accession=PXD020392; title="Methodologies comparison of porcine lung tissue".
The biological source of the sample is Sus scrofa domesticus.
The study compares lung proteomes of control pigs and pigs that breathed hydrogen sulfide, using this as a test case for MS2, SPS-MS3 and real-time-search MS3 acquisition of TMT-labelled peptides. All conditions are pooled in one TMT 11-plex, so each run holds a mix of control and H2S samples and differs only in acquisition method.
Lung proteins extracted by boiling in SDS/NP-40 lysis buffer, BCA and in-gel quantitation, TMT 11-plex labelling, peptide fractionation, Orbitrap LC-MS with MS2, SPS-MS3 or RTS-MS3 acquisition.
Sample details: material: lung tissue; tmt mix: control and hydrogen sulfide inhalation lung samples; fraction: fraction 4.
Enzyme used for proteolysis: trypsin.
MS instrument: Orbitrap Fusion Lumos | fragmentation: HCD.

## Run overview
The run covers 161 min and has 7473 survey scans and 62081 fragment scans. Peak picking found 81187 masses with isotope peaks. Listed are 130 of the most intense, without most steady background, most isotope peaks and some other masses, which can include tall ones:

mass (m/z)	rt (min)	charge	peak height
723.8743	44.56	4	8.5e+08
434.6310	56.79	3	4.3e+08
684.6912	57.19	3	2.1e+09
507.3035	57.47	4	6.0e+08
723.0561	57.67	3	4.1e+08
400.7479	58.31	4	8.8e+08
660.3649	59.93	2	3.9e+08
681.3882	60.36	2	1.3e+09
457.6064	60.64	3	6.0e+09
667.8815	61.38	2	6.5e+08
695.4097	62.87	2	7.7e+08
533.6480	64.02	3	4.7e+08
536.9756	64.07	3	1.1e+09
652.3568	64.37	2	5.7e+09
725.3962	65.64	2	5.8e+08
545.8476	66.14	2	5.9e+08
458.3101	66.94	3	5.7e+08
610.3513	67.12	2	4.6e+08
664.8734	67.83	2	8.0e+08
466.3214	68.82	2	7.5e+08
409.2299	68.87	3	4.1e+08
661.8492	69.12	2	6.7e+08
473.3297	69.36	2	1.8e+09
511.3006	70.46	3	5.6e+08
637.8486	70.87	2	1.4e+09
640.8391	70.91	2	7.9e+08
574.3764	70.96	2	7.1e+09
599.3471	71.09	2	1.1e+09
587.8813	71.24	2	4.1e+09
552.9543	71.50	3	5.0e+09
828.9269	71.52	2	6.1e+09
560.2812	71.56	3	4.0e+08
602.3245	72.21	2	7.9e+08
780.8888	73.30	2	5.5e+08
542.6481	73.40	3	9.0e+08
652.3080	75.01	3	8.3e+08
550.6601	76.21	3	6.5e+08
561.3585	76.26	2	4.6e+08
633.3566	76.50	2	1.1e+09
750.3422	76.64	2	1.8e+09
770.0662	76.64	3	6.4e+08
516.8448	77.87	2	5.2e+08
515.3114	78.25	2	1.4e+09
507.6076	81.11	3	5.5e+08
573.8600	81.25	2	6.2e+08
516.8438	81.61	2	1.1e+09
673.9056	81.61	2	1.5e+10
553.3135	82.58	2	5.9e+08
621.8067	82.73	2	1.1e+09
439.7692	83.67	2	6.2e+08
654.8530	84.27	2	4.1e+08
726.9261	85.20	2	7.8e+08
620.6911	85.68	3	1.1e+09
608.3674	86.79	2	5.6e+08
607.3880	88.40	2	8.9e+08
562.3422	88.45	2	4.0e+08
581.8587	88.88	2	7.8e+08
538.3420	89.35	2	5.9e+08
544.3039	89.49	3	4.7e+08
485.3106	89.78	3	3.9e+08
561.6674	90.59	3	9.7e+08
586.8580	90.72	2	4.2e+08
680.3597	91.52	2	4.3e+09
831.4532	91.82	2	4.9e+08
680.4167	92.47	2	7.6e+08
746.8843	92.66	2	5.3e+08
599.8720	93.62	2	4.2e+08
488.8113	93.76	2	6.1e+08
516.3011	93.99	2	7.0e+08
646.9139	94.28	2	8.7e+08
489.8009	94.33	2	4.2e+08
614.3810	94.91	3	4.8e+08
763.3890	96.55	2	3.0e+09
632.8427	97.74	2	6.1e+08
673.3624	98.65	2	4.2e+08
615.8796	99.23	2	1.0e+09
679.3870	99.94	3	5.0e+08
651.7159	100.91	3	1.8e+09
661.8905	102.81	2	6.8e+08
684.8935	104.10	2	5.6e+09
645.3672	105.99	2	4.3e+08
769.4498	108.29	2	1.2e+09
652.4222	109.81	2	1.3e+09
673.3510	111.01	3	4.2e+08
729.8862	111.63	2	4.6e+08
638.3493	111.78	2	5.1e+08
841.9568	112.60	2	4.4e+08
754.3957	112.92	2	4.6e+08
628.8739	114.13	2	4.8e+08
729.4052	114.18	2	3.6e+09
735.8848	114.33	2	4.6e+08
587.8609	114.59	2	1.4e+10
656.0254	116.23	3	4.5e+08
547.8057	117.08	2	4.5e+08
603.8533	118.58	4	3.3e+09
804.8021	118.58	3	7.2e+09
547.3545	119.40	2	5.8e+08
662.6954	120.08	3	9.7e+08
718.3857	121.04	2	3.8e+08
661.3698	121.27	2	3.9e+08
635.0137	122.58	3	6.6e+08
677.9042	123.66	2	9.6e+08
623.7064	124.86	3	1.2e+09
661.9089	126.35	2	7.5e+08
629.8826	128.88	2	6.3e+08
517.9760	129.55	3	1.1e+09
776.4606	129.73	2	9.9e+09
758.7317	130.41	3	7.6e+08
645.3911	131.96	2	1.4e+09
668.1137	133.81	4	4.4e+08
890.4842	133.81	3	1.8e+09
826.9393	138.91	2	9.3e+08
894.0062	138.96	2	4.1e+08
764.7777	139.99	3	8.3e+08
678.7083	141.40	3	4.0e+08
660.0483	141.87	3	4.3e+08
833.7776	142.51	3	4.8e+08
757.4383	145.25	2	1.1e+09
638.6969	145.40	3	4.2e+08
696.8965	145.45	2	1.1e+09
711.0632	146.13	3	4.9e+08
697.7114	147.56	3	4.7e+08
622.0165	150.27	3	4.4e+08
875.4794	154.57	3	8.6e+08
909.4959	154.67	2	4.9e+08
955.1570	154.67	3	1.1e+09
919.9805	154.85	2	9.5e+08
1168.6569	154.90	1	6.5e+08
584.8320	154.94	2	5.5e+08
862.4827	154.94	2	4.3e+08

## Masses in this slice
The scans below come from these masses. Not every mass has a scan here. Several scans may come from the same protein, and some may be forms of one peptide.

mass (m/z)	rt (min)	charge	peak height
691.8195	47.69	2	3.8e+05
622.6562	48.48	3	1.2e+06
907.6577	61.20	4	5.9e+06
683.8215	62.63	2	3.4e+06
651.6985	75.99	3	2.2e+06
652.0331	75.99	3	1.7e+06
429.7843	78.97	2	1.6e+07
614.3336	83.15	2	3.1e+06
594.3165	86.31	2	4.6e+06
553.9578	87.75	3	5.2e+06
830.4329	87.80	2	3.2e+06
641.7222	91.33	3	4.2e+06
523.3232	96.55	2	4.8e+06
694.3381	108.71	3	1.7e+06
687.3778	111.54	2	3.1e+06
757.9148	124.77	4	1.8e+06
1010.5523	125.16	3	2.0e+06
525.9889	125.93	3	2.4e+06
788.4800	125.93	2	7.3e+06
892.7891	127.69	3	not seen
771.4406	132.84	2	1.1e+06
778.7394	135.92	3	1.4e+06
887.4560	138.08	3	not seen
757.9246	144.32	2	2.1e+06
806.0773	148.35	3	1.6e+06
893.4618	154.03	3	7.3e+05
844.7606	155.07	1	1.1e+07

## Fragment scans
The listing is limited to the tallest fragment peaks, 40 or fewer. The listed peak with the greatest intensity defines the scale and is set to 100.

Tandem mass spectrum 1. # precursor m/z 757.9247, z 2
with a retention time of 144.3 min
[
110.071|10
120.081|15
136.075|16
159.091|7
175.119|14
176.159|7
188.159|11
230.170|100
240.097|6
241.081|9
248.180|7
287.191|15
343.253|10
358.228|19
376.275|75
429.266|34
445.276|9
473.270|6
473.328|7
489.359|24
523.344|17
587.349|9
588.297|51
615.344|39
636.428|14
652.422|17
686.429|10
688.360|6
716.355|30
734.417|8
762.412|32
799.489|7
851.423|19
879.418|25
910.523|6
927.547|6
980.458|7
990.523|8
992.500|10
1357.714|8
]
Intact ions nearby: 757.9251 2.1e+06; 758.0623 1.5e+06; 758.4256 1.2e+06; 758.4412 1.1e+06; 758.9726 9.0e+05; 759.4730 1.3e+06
Marked peaks:
tag ion 230.17
y_1+ 376.28
b_3+ 588.30
b_4+ 716.36
b_5+ 879.42
a_5+ 851.42
y_2+ 523.34
imm. Y 136.08
b_1+ 287.19
imm. F 120.08
y_3+ 636.43
b_6+ 992.50
a_2+ 445.28
y_4+ 799.49
imm. W 159.09
b_2+ 473.27
y_5+ 927.55
y_5-NH3+ 910.52
a_4+ 688.36
Match: (+229.16)-GWDQYLFK(+229.16) (very strong, 99%)
From: F-box and WD repeat domain containing 11 (FBXW11, A0A4X1UB89)
Likely interfering peptide: (+229.16)-QAWFIDNEEQEYIK(+229.16), 3+, precursor 757.73. Ions: b_2+ 429.27, y_2+ 489.36, b_3+ 615.34, y_3+ 652.42, b_4+ 762.41, b_6+ 990.52

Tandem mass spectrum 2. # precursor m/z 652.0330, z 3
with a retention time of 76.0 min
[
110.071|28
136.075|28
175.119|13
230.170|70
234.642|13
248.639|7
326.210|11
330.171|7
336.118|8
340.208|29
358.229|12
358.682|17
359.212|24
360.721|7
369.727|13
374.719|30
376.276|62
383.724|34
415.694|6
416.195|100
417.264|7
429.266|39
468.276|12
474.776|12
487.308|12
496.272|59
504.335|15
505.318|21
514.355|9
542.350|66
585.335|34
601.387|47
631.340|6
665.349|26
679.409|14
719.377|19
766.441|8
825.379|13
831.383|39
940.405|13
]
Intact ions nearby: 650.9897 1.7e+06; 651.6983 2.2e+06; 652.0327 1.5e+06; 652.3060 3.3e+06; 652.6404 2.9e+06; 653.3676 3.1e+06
Marked peaks:
tag ion 230.17
b_3+ 542.35
y_1+ 376.28
y_3+ 601.39
b_2+ 429.27
b_5++ 383.72
b_5-H2O++ 374.72
b_4++ 340.21
imm. H 110.07
y_2+ 504.34
b_4+ 679.41
b_7-H2O++ 474.78
b_1+ 358.23
y_2-NH3+ 487.31
a_3+ 514.36
b_5+ 766.44
Match: (+229.16)-QALHSLSQEEPQK(+229.16) selected as M+1 (very strong, 99%)
From: Protein PML (PML, A0A8D1QXE1)

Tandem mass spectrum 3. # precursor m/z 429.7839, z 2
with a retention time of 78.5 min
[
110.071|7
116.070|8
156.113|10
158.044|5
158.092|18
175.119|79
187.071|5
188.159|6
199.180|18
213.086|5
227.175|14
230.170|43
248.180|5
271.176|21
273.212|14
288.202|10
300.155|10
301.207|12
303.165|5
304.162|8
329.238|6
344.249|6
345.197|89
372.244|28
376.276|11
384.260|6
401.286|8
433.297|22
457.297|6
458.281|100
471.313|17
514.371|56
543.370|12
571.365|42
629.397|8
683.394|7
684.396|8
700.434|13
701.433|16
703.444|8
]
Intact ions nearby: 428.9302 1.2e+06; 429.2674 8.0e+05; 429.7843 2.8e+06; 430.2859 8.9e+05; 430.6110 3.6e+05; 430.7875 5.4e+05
Marked peaks: no assignments
Match: not identified

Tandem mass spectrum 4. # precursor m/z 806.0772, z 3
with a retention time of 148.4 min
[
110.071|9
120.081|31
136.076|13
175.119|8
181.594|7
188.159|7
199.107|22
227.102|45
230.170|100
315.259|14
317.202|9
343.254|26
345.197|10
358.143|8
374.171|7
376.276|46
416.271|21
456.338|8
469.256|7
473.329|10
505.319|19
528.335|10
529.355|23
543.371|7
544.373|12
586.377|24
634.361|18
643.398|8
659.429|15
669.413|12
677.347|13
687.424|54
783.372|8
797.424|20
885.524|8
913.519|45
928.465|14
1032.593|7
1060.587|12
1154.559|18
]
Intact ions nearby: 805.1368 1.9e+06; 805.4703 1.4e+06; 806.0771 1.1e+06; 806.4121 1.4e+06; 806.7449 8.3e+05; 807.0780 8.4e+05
Marked peaks:
tag ion 230.17
b_5+ 687.42
y_1+ 376.28
internal PE 227.10
b_7+ 913.52
imm. F 120.08
b_4+ 586.38
b_3+ 529.36
internal TP 199.11
b_2+ 416.27
y_4+ 797.42
y_2+ 505.32
y_7+ 1154.56
y_3+ 634.36
a_5+ 659.43
y_5+ 928.47
imm. Y 136.08
b_5-H2O+ 669.41
b_8+ 1060.59
b_1+ 317.20
internal PEM 358.14
a_7+ 885.52
internal PEF 374.17
a_8+ 1032.59
Match: (+229.16)-SVIGTPEFMAPEMYEEK(+229.16) (very strong, 99%)
From: Serine/threonine-protein kinase WNK1 (WNK1, Q6R2V0)

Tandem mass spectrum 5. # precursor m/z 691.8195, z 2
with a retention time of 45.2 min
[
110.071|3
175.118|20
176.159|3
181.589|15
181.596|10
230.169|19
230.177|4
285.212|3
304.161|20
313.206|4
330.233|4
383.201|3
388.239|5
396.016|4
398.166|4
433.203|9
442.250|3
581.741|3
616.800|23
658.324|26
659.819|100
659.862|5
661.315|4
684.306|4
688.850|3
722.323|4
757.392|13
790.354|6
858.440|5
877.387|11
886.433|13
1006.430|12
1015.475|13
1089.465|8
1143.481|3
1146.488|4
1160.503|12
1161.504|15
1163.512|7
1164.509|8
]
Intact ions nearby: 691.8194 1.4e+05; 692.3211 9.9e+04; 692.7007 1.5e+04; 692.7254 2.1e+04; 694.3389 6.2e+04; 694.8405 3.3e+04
Marked peaks:
precursor-CH4SO++ 659.82
b_4-CH4SO+ 658.32
y_2+ 304.16
y_1+ 175.12
tag ion 230.17
b_7-CH4SO+ 1015.48
b_6-CH4SO+ 886.43
b_5-CH4SO+ 757.39
y_8+ 1006.43
y_7+ 877.39
y_3+ 433.20
y_6+ 790.35
y_5+ 661.32
b_4+ 722.32
b_2-CH4SO+ 442.25
Match: (+229.16)-M(+15.99)ESEVEEER (very strong, 99%)
From: Protein PML (PML, A0A8D1QXE1)

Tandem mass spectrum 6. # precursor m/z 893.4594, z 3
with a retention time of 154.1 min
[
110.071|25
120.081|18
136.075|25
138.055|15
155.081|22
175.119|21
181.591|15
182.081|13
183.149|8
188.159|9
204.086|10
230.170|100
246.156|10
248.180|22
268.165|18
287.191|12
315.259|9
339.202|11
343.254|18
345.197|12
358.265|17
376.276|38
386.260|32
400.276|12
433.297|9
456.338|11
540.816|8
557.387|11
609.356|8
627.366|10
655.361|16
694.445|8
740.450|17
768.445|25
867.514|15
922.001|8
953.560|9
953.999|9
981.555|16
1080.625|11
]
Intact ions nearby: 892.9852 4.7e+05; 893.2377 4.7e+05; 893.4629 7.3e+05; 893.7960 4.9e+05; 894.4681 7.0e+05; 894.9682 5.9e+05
Marked peaks: no assignments
Match: none found

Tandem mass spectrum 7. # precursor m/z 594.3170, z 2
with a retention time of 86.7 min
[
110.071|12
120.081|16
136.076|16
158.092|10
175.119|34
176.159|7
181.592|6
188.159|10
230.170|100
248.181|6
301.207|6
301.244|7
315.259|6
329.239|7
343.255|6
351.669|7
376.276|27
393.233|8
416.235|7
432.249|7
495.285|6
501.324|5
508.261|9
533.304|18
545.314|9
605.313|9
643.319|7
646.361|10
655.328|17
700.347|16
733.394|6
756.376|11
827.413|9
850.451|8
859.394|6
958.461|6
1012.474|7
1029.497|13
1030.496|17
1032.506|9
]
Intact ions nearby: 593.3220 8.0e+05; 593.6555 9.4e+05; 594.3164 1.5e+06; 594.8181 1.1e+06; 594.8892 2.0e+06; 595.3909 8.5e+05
Marked peaks:
tag ion 230.17
y_1+ 175.12
imm. F 120.08
imm. Y 136.08
b_4+ 646.36
y_1-NH3+ 158.09
b_3+ 545.31
b_6+ 850.45
a_1+ 301.24
b_1+ 329.24
y_5+ 643.32
y_7+ 859.39
Match: (+229.16)-VSETFGYR (very strong, 99%)
From: Serine-protein kinase ATM (ATM, Q6PQD5)

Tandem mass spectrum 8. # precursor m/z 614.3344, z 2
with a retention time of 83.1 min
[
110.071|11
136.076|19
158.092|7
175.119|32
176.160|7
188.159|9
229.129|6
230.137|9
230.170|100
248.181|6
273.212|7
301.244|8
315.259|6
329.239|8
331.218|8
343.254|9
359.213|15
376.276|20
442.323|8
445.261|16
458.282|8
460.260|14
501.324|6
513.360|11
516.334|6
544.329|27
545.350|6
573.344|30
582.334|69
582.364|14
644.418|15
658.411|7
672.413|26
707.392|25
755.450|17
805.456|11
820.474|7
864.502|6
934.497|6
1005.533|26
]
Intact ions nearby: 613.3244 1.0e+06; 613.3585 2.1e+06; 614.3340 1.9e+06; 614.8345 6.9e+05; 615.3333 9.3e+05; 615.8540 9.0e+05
Marked peaks:
tag ion 230.17
precursor-CH4SO++ 582.33
y_1+ 175.12
b_3+ 573.34
b_4+ 672.41
imm. Y 136.08
b_5-CH4SO+ 755.45
b_1+ 359.21
a_4+ 644.42
b_2+ 460.26
y_7-CH4SO+ 805.46
a_1+ 331.22
y_1-NH3+ 158.09
y_2-NH3+ 229.13
a_3+ 545.35
Match: (+229.16)-ETLVM(+15.99)YAR (moderate, 80%)
From: ATP binding cassette subfamily A member 3 (ABCA3, A0A287AN35), if the peptide is right

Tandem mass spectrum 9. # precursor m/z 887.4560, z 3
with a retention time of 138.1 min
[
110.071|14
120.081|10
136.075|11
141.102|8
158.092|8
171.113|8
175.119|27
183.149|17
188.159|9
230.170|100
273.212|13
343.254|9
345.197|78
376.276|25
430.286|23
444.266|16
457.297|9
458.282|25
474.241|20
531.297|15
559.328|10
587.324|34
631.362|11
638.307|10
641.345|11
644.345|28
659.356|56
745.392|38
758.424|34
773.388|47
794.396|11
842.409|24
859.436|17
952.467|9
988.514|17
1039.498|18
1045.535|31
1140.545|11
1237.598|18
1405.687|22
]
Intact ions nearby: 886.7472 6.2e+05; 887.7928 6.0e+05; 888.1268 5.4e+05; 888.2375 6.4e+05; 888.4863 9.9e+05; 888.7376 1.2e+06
Marked peaks:
tag ion 230.17
b_1+ 345.20
b_4+ 659.36
b_5+ 758.42
b_8+ 1045.54
y_1+ 175.12
y_14+ 1405.69
y_10+ 1039.50
y_12+ 1237.60
b_7+ 988.51
b_2+ 444.27
b_3+ 531.30
y_11+ 1140.55
y_7+ 794.40
b_4-H2O+ 641.35
a_4+ 631.36
y_5+ 638.31
imm. F 120.08
y_9+ 952.47
y_1-NH3+ 158.09
Match: (+229.16)-DVSQVTEGPIPAPTSGTGVFQMGR (very strong, 99%)
From: Serine/threonine-protein kinase WNK1 (WNK1, Q6R2V0)

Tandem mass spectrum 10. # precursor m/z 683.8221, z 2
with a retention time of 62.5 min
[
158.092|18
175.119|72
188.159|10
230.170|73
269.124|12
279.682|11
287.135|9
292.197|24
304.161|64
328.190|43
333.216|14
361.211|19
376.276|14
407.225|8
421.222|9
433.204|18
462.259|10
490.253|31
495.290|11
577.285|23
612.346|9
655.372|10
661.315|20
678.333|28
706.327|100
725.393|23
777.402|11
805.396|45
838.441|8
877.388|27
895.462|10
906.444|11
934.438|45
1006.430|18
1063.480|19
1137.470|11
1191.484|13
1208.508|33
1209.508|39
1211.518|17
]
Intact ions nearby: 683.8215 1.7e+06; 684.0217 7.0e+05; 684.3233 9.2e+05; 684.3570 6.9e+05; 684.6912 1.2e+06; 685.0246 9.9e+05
Against scan 5, this peptide measures about 15.99 Da lighter. Shared peaks include scan 5's y_1+, y_2+, y_3+, y_5+, y_7+ and y_8+. Moved by the same mass: scan 5's b_4+ to 706.33.
Marked peaks:
b_4+ 706.33
tag ion 230.17
y_1+ 175.12
y_2+ 304.16
b_5+ 805.40
b_6+ 934.44
b_2+ 490.25
a_4+ 678.33
y_7+ 877.39
b_3+ 577.29
y_5+ 661.32
b_1+ 361.21
b_7+ 1063.48
y_1-NH3+ 158.09
y_3+ 433.20
y_8+ 1006.43
a_1+ 333.22
a_5+ 777.40
a_6+ 906.44
a_2+ 462.26
y_2-NH3+ 287.14
Match: (+229.16)-MESEVEEER (very strong, 99%)
From: Protein PML (PML, A0A8D1QXE1)

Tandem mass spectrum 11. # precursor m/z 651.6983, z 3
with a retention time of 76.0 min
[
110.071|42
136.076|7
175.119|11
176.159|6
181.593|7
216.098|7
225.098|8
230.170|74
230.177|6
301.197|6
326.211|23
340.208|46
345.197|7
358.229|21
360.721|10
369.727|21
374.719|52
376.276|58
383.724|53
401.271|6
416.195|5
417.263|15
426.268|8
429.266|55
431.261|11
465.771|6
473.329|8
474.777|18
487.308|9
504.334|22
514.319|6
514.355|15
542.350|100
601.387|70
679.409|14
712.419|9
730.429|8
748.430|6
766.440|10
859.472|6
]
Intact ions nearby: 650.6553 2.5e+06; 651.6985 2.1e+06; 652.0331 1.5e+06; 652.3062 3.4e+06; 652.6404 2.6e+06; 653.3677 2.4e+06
Marked peaks:
b_3+ 542.35
tag ion 230.17
y_3+ 601.39
y_1+ 376.28
b_2+ 429.27
b_5++ 383.72
b_5-H2O++ 374.72
b_4++ 340.21
imm. H 110.07
y_2+ 504.33
b_1+ 358.23
b_7-H2O++ 474.78
a_3+ 514.36
b_4+ 679.41
b_6-H2O++ 431.26
b_5+ 766.44
y_4-H2O+ 712.42
y_2-NH3+ 487.31
y_4+ 730.43
internal HS 225.10
internal SQ 216.10
a_2+ 401.27
b_5-H2O+ 748.43
y_3++ 301.20
y_5+ 859.47
Match: (+229.16)-QALHSLSQEEPQK(+229.16) (very strong, 99%)
From: Protein PML (PML, A0A8D1QXE1)

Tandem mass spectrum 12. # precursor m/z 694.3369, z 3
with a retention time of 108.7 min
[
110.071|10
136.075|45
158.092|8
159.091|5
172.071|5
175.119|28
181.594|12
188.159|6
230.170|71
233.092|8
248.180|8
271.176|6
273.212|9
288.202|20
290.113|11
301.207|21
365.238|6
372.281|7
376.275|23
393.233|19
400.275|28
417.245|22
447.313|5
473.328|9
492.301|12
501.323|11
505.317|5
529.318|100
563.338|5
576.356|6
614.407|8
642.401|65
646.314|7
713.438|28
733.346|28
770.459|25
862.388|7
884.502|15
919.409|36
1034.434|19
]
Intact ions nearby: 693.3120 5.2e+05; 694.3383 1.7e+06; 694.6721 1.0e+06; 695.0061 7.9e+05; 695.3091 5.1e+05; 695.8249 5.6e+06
Marked peaks:
b_3+ 529.32
tag ion 230.17
b_4+ 642.40
imm. Y 136.08
y_8+ 919.41
y_1+ 175.12
b_2+ 400.28
b_5+ 713.44
y_6+ 733.35
b_6+ 770.46
y_3+ 417.25
b_1+ 301.21
y_2+ 288.20
y_9+ 1034.43
b_7+ 884.50
a_3+ 501.32
a_1+ 273.21
a_4+ 614.41
y_1-NH3+ 158.09
a_2+ 372.28
y_5+ 646.31
y_7+ 862.39
y_2-NH3+ 271.18
internal GN 172.07
Match: (+229.16)-AVELAGNYDGESNDELR (very strong, 99%)
From: Serine-protein kinase ATM (ATM, Q6PQD5)

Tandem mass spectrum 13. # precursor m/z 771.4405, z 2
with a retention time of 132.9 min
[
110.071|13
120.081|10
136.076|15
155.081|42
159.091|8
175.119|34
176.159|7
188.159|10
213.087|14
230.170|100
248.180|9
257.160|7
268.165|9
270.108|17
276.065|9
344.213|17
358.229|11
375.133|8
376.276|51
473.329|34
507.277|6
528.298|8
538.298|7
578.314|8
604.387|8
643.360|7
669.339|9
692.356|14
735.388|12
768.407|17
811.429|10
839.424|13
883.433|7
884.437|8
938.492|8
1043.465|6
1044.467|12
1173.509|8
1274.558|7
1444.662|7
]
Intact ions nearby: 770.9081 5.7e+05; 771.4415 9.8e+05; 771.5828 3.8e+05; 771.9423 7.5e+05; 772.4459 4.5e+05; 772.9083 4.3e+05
Marked peaks:
tag ion 230.17
y_1+ 376.28
b_1+ 344.21
b_4+ 692.36
b_5+ 839.42
a_5+ 811.43
imm. F 120.08
b_6+ 938.49
b_3+ 578.31
y_3+ 604.39
Match: (+229.16)-NFSNFVLDK(+229.16) (very strong, 99%)
From: Cytochrome P450 1B1 (A0A480ZF81)

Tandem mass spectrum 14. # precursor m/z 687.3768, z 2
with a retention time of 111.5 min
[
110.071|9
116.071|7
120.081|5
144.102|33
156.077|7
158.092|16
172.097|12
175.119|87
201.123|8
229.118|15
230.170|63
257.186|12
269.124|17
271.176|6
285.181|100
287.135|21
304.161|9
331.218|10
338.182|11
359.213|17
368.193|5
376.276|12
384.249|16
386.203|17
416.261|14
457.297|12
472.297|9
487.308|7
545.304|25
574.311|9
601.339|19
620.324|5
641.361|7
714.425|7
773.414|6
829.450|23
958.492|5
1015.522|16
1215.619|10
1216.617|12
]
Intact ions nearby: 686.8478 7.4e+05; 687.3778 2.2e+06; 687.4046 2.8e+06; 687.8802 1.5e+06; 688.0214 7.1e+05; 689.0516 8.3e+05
Marked peaks:
y_1+ 175.12
tag ion 230.17
y_5+ 545.30
b_5+ 829.45
b_3+ 601.34
b_1+ 359.21
b_7+ 1015.52
y_1-NH3+ 158.09
y_4+ 416.26
a_1+ 331.22
b_2+ 472.30
b_4+ 714.43
y_2-NH3+ 271.18
y_7+ 773.41
b_6+ 958.49
Match: (+229.16)-ELELDEGALR (very strong, 99%)
From: Serine-protein kinase ATM (ATM, Q6PQD5)

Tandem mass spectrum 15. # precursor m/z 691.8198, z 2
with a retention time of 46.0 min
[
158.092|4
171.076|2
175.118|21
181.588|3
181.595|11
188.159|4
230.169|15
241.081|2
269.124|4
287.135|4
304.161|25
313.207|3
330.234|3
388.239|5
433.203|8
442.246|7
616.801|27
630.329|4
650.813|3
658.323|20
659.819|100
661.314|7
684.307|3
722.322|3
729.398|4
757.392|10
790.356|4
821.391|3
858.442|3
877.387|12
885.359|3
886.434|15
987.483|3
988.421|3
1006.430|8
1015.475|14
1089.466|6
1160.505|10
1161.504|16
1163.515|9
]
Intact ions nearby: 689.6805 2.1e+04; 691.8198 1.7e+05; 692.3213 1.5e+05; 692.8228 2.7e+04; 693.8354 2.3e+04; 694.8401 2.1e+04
The same precursor as scan 5. The peaks in common include that scan's b_4+, y_1+, y_2+, y_3+, y_5+, y_6+, y_7+ and y_8+.
Marked peaks:
precursor-CH4SO++ 659.82
y_2+ 304.16
y_1+ 175.12
b_4-CH4SO+ 658.32
tag ion 230.17
b_6-CH4SO+ 886.43
b_7-CH4SO+ 1015.48
y_7+ 877.39
b_5-CH4SO+ 757.39
y_8+ 1006.43
y_3+ 433.20
y_5+ 661.31
b_2-CH4SO+ 442.25
y_1-NH3+ 158.09
y_2-NH3+ 287.14
y_6+ 790.36
b_4+ 722.32
b_5+ 821.39
y_8-H2O+ 988.42
Match: (+229.16)-M(+15.99)ESEVEEER (very strong, 99%)
From: Protein PML (PML, A0A8D1QXE1)

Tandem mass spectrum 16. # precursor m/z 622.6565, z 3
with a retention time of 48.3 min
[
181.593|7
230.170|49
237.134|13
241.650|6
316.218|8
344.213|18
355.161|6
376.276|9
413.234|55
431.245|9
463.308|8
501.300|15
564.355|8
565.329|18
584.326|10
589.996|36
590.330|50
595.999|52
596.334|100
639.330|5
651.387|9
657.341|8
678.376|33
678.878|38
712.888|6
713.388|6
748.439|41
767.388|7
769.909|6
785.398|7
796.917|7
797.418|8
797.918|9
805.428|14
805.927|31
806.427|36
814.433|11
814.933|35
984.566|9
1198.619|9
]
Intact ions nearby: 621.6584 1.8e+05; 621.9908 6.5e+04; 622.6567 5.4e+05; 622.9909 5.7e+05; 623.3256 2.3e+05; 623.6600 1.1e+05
Marked peaks:
b_2-H3PO4+ 413.23
precursor-H3PO4+++ isotope 590.33
tag ion 230.17
y_5+ 748.44
y_10++ isotope 678.88
precursor-H3PO4+++ 590.00
y_10++ 678.38
b_1+ 344.21
y_8++ 565.33
y_7++ 501.30
y_1+ 376.28
y_7-NH3+ 984.57
y_4+ 651.39
y_2+ 463.31
y_3+ 564.36
a_1+ 316.22
b_5-H3PO4+ 767.39
y_11-H3PO4++ isotope 713.39
internal PEQ 355.16
y_11-H3PO4++ 712.89
b_4-H3PO4+ 639.33
Match: (+229.16)-NS(+79.97)PEQPRPSTSK(+229.16) (very strong, 98%)
From: Protein PML (PML, A0A8D1QXE1)

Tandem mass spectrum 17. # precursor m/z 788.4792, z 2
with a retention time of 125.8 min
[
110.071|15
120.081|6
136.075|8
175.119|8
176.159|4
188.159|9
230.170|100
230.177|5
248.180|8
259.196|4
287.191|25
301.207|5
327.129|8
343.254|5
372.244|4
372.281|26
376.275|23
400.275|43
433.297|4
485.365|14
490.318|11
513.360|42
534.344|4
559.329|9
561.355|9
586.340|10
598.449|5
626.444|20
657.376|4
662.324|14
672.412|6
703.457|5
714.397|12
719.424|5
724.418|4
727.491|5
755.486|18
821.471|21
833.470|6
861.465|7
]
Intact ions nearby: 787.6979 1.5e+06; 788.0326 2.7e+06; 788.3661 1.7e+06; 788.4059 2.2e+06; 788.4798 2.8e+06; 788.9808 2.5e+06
Marked peaks:
tag ion 230.17
b_2+ 400.28
b_3+ 513.36
a_2+ 372.28
b_1+ 287.19
y_1+ 376.28
y_5+ 821.47
b_4+ 626.44
b_5+ 755.49
a_3+ 485.37
y_2+ 490.32
y_3+ 561.36
imm. Y 136.08
a_5+ 727.49
a_4+ 598.45
a_1+ 259.20
y_4+ 724.42
Match: (+229.16)-GLLLEPYANK(+229.16) (very strong, 99%)
From: ATP binding cassette subfamily A member 3 (ABCA3, A0A287AN35)

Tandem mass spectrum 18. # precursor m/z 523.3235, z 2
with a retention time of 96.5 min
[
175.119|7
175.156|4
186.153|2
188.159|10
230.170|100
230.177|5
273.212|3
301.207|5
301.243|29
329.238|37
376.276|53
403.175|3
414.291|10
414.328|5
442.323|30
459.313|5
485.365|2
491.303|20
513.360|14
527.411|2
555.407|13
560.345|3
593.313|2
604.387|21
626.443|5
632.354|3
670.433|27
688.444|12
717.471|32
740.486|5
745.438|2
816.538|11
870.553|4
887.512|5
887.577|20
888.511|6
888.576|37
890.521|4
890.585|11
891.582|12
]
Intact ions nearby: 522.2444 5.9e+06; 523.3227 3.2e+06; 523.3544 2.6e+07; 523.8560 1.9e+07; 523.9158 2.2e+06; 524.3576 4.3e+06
Marked peaks:
tag ion 230.17
b_3+ 513.36
b_2+ 414.29
y_1+ 175.12
b_1+ 301.21
b_4+ 626.44
b_5+ 740.49
y_3-NH3+ 403.18
y_5+ 632.35
a_1+ 273.21
a_3+ 485.37
y_6+ 745.44
Match: (+229.16)-ALVINMR (strong, 90%)
From: ATP binding cassette subfamily A member 3 (ABCA3, A0A287AN35)

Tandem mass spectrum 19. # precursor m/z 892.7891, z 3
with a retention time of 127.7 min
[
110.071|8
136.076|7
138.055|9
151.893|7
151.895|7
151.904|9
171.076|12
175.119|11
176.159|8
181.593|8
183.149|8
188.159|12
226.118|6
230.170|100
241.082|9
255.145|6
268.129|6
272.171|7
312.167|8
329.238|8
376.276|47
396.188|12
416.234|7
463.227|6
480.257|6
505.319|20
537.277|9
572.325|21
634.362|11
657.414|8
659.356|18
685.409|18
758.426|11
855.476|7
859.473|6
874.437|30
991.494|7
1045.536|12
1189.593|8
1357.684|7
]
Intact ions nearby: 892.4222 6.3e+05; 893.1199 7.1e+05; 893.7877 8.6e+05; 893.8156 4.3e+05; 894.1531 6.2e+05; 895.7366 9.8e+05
Against scan 9, this peptide measures about 16.00 Da heavier. The peaks in common include that scan's b_4+, b_5+, b_8+ and y_1+.
Marked peaks:
tag ion 230.17
b_4+ 659.36
b_8+ 1045.54
b_5+ 758.43
y_1+ 175.12
y_12-CH4SO+ 1189.59
y_14-CH4SO+ 1357.68
y_10-CH4SO+ 991.49
b_6+ 859.47
Match: (+229.16)-DVSQVTEGPIPAPTSGTGVFQM(+15.99)GR (weak, 60%)
From: Serine/threonine-protein kinase WNK1 (WNK1, Q6R2V0), if the peptide is right

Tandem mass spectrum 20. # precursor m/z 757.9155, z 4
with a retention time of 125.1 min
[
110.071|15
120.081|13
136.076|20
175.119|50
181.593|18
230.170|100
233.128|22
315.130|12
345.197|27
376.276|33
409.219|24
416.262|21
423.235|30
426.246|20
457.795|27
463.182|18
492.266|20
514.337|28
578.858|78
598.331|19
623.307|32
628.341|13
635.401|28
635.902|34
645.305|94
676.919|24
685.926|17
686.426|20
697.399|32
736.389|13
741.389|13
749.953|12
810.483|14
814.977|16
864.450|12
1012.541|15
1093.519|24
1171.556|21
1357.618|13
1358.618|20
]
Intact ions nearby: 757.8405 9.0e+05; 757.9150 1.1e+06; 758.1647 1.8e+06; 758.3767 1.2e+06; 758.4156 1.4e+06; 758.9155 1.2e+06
Marked peaks:
tag ion 230.17
b_6++ 578.86
y_1+ 175.12
b_7++ isotope 635.90
y_7+ 697.40
b_7++ 635.40
b_5++ 514.34
b_4++ 457.80
y_4-NH3+ 409.22
b_8-H2O++ 676.92
imm. Y 136.08
b_8++ isotope 686.43
y_4+ 426.25
y_6+ 598.33
internal PYSD 463.18
b_8++ 685.93
y_10+ 1012.54
y_8+ 810.48
b_9++ 749.95
Match: (+229.16)-K(+229.16)QQAIELTQEEPYSDIVATPGPR (very strong, 99%)
From: Double-strand-break repair protein rad21-like protein (RAD21, A0A0B8S022)
Likely interfering peptide: (+229.16)-DFMIQGGDFTR, 2+, precursor 758.38. Ions: y_3+ 423.24, b_2+ 492.27, b_3+ 623.31, b_4+ 736.39, b_5+ 864.45, b_8+ 1093.52, y_10+ 1171.56

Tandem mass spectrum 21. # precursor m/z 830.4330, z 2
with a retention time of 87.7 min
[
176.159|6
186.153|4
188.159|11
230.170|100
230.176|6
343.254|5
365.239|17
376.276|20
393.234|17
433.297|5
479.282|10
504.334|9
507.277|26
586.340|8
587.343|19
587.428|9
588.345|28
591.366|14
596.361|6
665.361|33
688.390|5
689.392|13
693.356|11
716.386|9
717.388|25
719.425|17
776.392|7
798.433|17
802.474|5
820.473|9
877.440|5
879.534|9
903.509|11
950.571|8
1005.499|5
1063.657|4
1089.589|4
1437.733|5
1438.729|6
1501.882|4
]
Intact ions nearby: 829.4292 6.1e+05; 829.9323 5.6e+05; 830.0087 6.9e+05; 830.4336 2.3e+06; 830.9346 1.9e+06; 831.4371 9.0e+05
Marked peaks:
tag ion 230.17
a_3+ 665.36
b_2+ 507.28
y_1+ 376.28
b_1+ 393.23
a_1+ 365.24
y_4+ 719.43
precursor-CH4SO++ 798.43
y_3+ 591.37
y_6-CH4SO+ 903.51
b_3+ 693.36
a_2+ 479.28
y_5+ 820.47
y_2+ 504.33
b_4-CH4SO+ 776.39
b_5-CH4SO+ 877.44
b_6-CH4SO+ 1005.50
y_7-CH4SO+ 1089.59
Match: (+229.16)-YNWM(+15.99)TQSQK(+229.16) (very strong, 99%)
From: ATP binding cassette subfamily A member 3 (ABCA3, A0A287AN35)
Likely interfering peptide: (+229.16)-K(+229.16)YEAIYGK(+229.16), 2+, precursor 830.01. Ions: y_2+ 433.30, y_3+ 596.36, b_3+ 879.53, b_4+ 950.57, b_5+ 1063.66

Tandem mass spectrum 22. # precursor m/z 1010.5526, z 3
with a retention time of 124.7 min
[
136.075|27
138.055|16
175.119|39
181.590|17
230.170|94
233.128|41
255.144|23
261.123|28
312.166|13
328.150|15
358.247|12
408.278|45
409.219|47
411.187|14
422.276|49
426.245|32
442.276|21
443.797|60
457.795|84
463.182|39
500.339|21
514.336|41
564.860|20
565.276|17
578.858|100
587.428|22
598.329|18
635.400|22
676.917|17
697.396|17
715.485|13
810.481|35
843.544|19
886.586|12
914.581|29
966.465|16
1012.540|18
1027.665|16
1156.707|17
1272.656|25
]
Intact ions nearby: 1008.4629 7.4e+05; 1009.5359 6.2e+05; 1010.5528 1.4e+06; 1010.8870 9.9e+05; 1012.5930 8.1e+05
Marked peaks:
b_6++ 578.86
tag ion 230.17
b_4++ 457.80
b_3++ 422.28
y_4-NH3+ 409.22
internal PY-CO 233.13
b_5++ 514.34
y_1+ 175.12
internal PYSD 463.18
y_8+ 810.48
y_4+ 426.25
b_4+ 914.58
internal PY 261.12
imm. Y 136.08
y_12+ 1272.66
y_2-NH3+ 255.14
b_1+ 587.43
b_7++ 635.40
b_3+ 843.54
y_6+ 598.33
y_10+ 1012.54
b_6+ 1156.71
b_8-H2O++ 676.92
y_7+ 697.40
b_5+ 1027.67
b_2+ 715.49
y_3-NH3+ 312.17
b_2++ 358.25
a_4+ 886.59
Match: (+229.16)-K(+229.16)QQAIELTQEEPYSDIVATPGPR selected as M+1 (very strong, 99%)
From: Double-strand-break repair protein rad21-like protein (RAD21, A0A0B8S022)

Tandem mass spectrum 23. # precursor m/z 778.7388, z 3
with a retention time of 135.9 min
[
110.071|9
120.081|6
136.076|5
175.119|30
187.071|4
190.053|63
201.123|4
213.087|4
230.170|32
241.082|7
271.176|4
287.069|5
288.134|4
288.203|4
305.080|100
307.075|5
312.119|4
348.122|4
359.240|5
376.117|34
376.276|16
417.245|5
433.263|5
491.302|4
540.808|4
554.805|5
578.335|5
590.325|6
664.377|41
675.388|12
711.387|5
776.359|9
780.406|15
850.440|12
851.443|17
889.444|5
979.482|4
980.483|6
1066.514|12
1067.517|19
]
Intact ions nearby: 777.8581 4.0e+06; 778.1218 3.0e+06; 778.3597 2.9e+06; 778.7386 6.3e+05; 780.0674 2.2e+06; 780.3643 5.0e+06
Marked peaks:
tag ion 230.17
y_1+ 175.12
imm. F 120.08
b_6++ 590.33
imm. Y 136.08
b_8++ 711.39
y_3+ 417.25
b_5++ 554.81
b_3++ 433.26
Match: (+229.16)-YK(+229.16)DNEAIEFSFDLER (moderate, 80%)
From: Serine/threonine-protein kinase WNK1 (WNK1, Q6R2V0), if the peptide is right

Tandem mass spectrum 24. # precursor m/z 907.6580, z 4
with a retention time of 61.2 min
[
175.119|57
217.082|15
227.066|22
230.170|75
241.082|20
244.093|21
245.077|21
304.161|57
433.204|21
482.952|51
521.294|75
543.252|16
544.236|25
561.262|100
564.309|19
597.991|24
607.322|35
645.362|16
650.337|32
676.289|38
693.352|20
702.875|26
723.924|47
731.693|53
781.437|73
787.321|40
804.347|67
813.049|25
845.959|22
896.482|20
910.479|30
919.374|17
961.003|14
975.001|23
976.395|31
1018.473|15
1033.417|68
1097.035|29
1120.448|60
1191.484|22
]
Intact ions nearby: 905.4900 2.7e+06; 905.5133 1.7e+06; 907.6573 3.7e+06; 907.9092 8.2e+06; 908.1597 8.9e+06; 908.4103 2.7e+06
Marked peaks:
y_4+ 561.26
b_7+++ 521.29
tag ion 230.17
b_7++ 781.44
y_9+ 1033.42
y_6+ 804.35
y_10+ 1120.45
y_1+ 175.12
y_2+ 304.16
b_12+++ 731.69
b_6+++ 482.95
b_6++ 723.92
y_6-NH3+ 787.32
y_5+ 676.29
b_9+++ 607.32
b_10+++ 650.34
y_8+ 976.40
b_9++ 910.48
b_12++ 1097.04
b_14+++ 813.05
y_4-NH3+ 544.24
b_10++ 975.00
b_8++ 845.96
internal ED-H2O 227.07
y_11+ 1191.48
y_3+ 433.20
internal DQ 244.09
internal ED 245.08
b_11+++ 693.35
b_8+++ 564.31
y_7+ 919.37
y_4-H2O+ 543.25
internal ED-CO 217.08
Match: (+229.16)-EK(+229.16)EK(+229.16)EDDEEEEDEDASGGDQDQEER (very strong, 99%)
From: Double-strand-break repair protein rad21-like protein (RAD21, A0A0B8S022)

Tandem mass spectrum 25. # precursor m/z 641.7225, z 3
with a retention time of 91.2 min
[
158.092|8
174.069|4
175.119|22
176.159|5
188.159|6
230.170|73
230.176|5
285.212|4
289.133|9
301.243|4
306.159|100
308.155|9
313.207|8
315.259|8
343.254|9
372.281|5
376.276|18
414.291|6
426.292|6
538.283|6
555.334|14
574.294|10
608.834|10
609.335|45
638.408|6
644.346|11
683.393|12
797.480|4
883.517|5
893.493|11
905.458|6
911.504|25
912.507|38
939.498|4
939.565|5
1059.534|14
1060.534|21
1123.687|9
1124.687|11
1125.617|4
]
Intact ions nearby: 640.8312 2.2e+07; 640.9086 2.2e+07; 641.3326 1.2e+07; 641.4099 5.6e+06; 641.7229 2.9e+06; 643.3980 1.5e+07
Marked peaks:
tag ion 230.17
y_1+ 376.28
y_6+ 893.49
a_1+ 301.24
Match: (+229.16)-VTSGVK(+229.16)PASFDK(+229.16) (weak, 60%)
From: Serine/threonine-protein kinase WNK1 (WNK1, Q6R2V0), if the peptide is right

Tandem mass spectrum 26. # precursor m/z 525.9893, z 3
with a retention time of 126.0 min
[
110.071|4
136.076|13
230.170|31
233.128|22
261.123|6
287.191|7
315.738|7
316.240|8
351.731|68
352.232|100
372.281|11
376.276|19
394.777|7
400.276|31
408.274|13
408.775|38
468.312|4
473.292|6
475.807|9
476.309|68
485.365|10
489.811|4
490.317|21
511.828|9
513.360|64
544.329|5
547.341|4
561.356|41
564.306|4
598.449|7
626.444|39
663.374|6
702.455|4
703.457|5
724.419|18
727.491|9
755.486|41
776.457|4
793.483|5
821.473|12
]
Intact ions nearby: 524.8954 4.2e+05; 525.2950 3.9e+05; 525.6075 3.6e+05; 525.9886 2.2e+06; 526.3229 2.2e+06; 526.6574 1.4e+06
Same neutral mass as scan 17, at another charge and at about the same time. The peaks in common include that scan's b_3+, b_4+, b_5+, y_1+, y_2+, y_3+, y_4+ and y_5+.
Marked peaks:
b_3+ 513.36
b_5+ 755.49
y_3+ 561.36
b_4+ 626.44
b_2+ 400.28
tag ion 230.17
internal PY-CO 233.13
y_2+ 490.32
y_1+ 376.28
y_4+ 724.42
imm. Y 136.08
y_5+ 821.47
a_2+ 372.28
a_3+ 485.37
a_5+ 727.49
b_1+ 287.19
a_4+ 598.45
internal PY 261.12
y_2-NH3+ 473.29
y_3-NH3+ 544.33
Match: (+229.16)-GLLLEPYANK(+229.16) (very strong, 99%)
From: ATP binding cassette subfamily A member 3 (ABCA3, A0A287AN35)

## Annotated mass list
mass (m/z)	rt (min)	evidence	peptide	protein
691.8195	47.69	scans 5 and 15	(+229.16)-M(+15.99)ESEVEEER	PML
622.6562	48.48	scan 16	(+229.16)-NS(+79.97)PEQPRPSTSK(+229.16)	PML
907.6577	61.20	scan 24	(+229.16)-EK(+229.16)EK(+229.16)EDDEEEEDEDASGGDQDQEER	RAD21
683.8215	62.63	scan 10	(+229.16)-MESEVEEER	PML
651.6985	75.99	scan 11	(+229.16)-QALHSLSQEEPQK(+229.16)	PML
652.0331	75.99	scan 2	(+229.16)-QALHSLSQEEPQK(+229.16) selected as M+1	PML
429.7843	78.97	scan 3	not assigned	-
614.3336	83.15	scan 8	(+229.16)-ETLVM(+15.99)YAR (uncertain)	ABCA3, if the peptide is right
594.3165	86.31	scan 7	(+229.16)-VSETFGYR	ATM
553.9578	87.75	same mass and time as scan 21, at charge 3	(+229.16)-YNWM(+15.99)TQSQK(+229.16)	ABCA3
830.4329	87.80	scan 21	(+229.16)-YNWM(+15.99)TQSQK(+229.16)	ABCA3
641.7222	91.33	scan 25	(+229.16)-VTSGVK(+229.16)PASFDK(+229.16) (uncertain)	WNK1, if the peptide is right
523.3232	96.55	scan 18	(+229.16)-ALVINMR	ABCA3
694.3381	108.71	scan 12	(+229.16)-AVELAGNYDGESNDELR	ATM
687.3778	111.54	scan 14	(+229.16)-ELELDEGALR	ATM
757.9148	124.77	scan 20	(+229.16)-K(+229.16)QQAIELTQEEPYSDIVATPGPR	RAD21
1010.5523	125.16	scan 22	(+229.16)-K(+229.16)QQAIELTQEEPYSDIVATPGPR selected as M+1	RAD21
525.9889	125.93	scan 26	(+229.16)-GLLLEPYANK(+229.16)	ABCA3
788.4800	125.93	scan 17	(+229.16)-GLLLEPYANK(+229.16)	ABCA3
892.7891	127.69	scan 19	(+229.16)-DVSQVTEGPIPAPTSGTGVFQM(+15.99)GR (uncertain)	WNK1, if the peptide is right
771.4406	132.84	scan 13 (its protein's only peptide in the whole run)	(+229.16)-NFSNFVLDK(+229.16)	Cytochrome P450 1B1 (A0A480ZF81) (rests on one peptide)
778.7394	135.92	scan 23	(+229.16)-YK(+229.16)DNEAIEFSFDLER (uncertain)	WNK1, if the peptide is right
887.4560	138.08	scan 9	(+229.16)-DVSQVTEGPIPAPTSGTGVFQMGR	WNK1
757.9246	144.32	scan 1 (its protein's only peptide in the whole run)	(+229.16)-GWDQYLFK(+229.16)	FBXW11 (rests on one peptide)
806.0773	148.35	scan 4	(+229.16)-SVIGTPEFMAPEMYEEK(+229.16)	WNK1
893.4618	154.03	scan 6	not assigned	-
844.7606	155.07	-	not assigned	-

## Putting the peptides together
- Scans 2, 5, 10, 11, 15 and 16: 3 peptides of Protein PML (PML, A0A8D1QXE1). These scans cover residues 395-407, 524-532 and 535-546 of its 915 residues.
- Scans 4 and 9: 2 peptides of Serine/threonine-protein kinase WNK1 (WNK1, Q6R2V0). These scans cover residues 380-396 and 1830-1853 of its 2376 residues. Scans 19, 23 and 25 may belong here too.
- Scans 7, 12 and 14: 3 peptides of Serine-protein kinase ATM (ATM, Q6PQD5). These scans cover residues 1198-1205, 2365-2381 and 2445-2454 of its 3057 residues.
- Scans 17, 18, 21 and 26: 3 peptides of ATP binding cassette subfamily A member 3 (ABCA3, A0A287AN35). These scans cover residues 100-106, 396-404 and 1584-1593 of its 1787 residues. Scan 8 may belong here too.
- Scans 20, 22 and 24: 2 peptides of Double-strand-break repair protein rad21-like protein (RAD21, A0A0B8S022). These scans cover residues 530-554 and 605-627 of its 631 residues.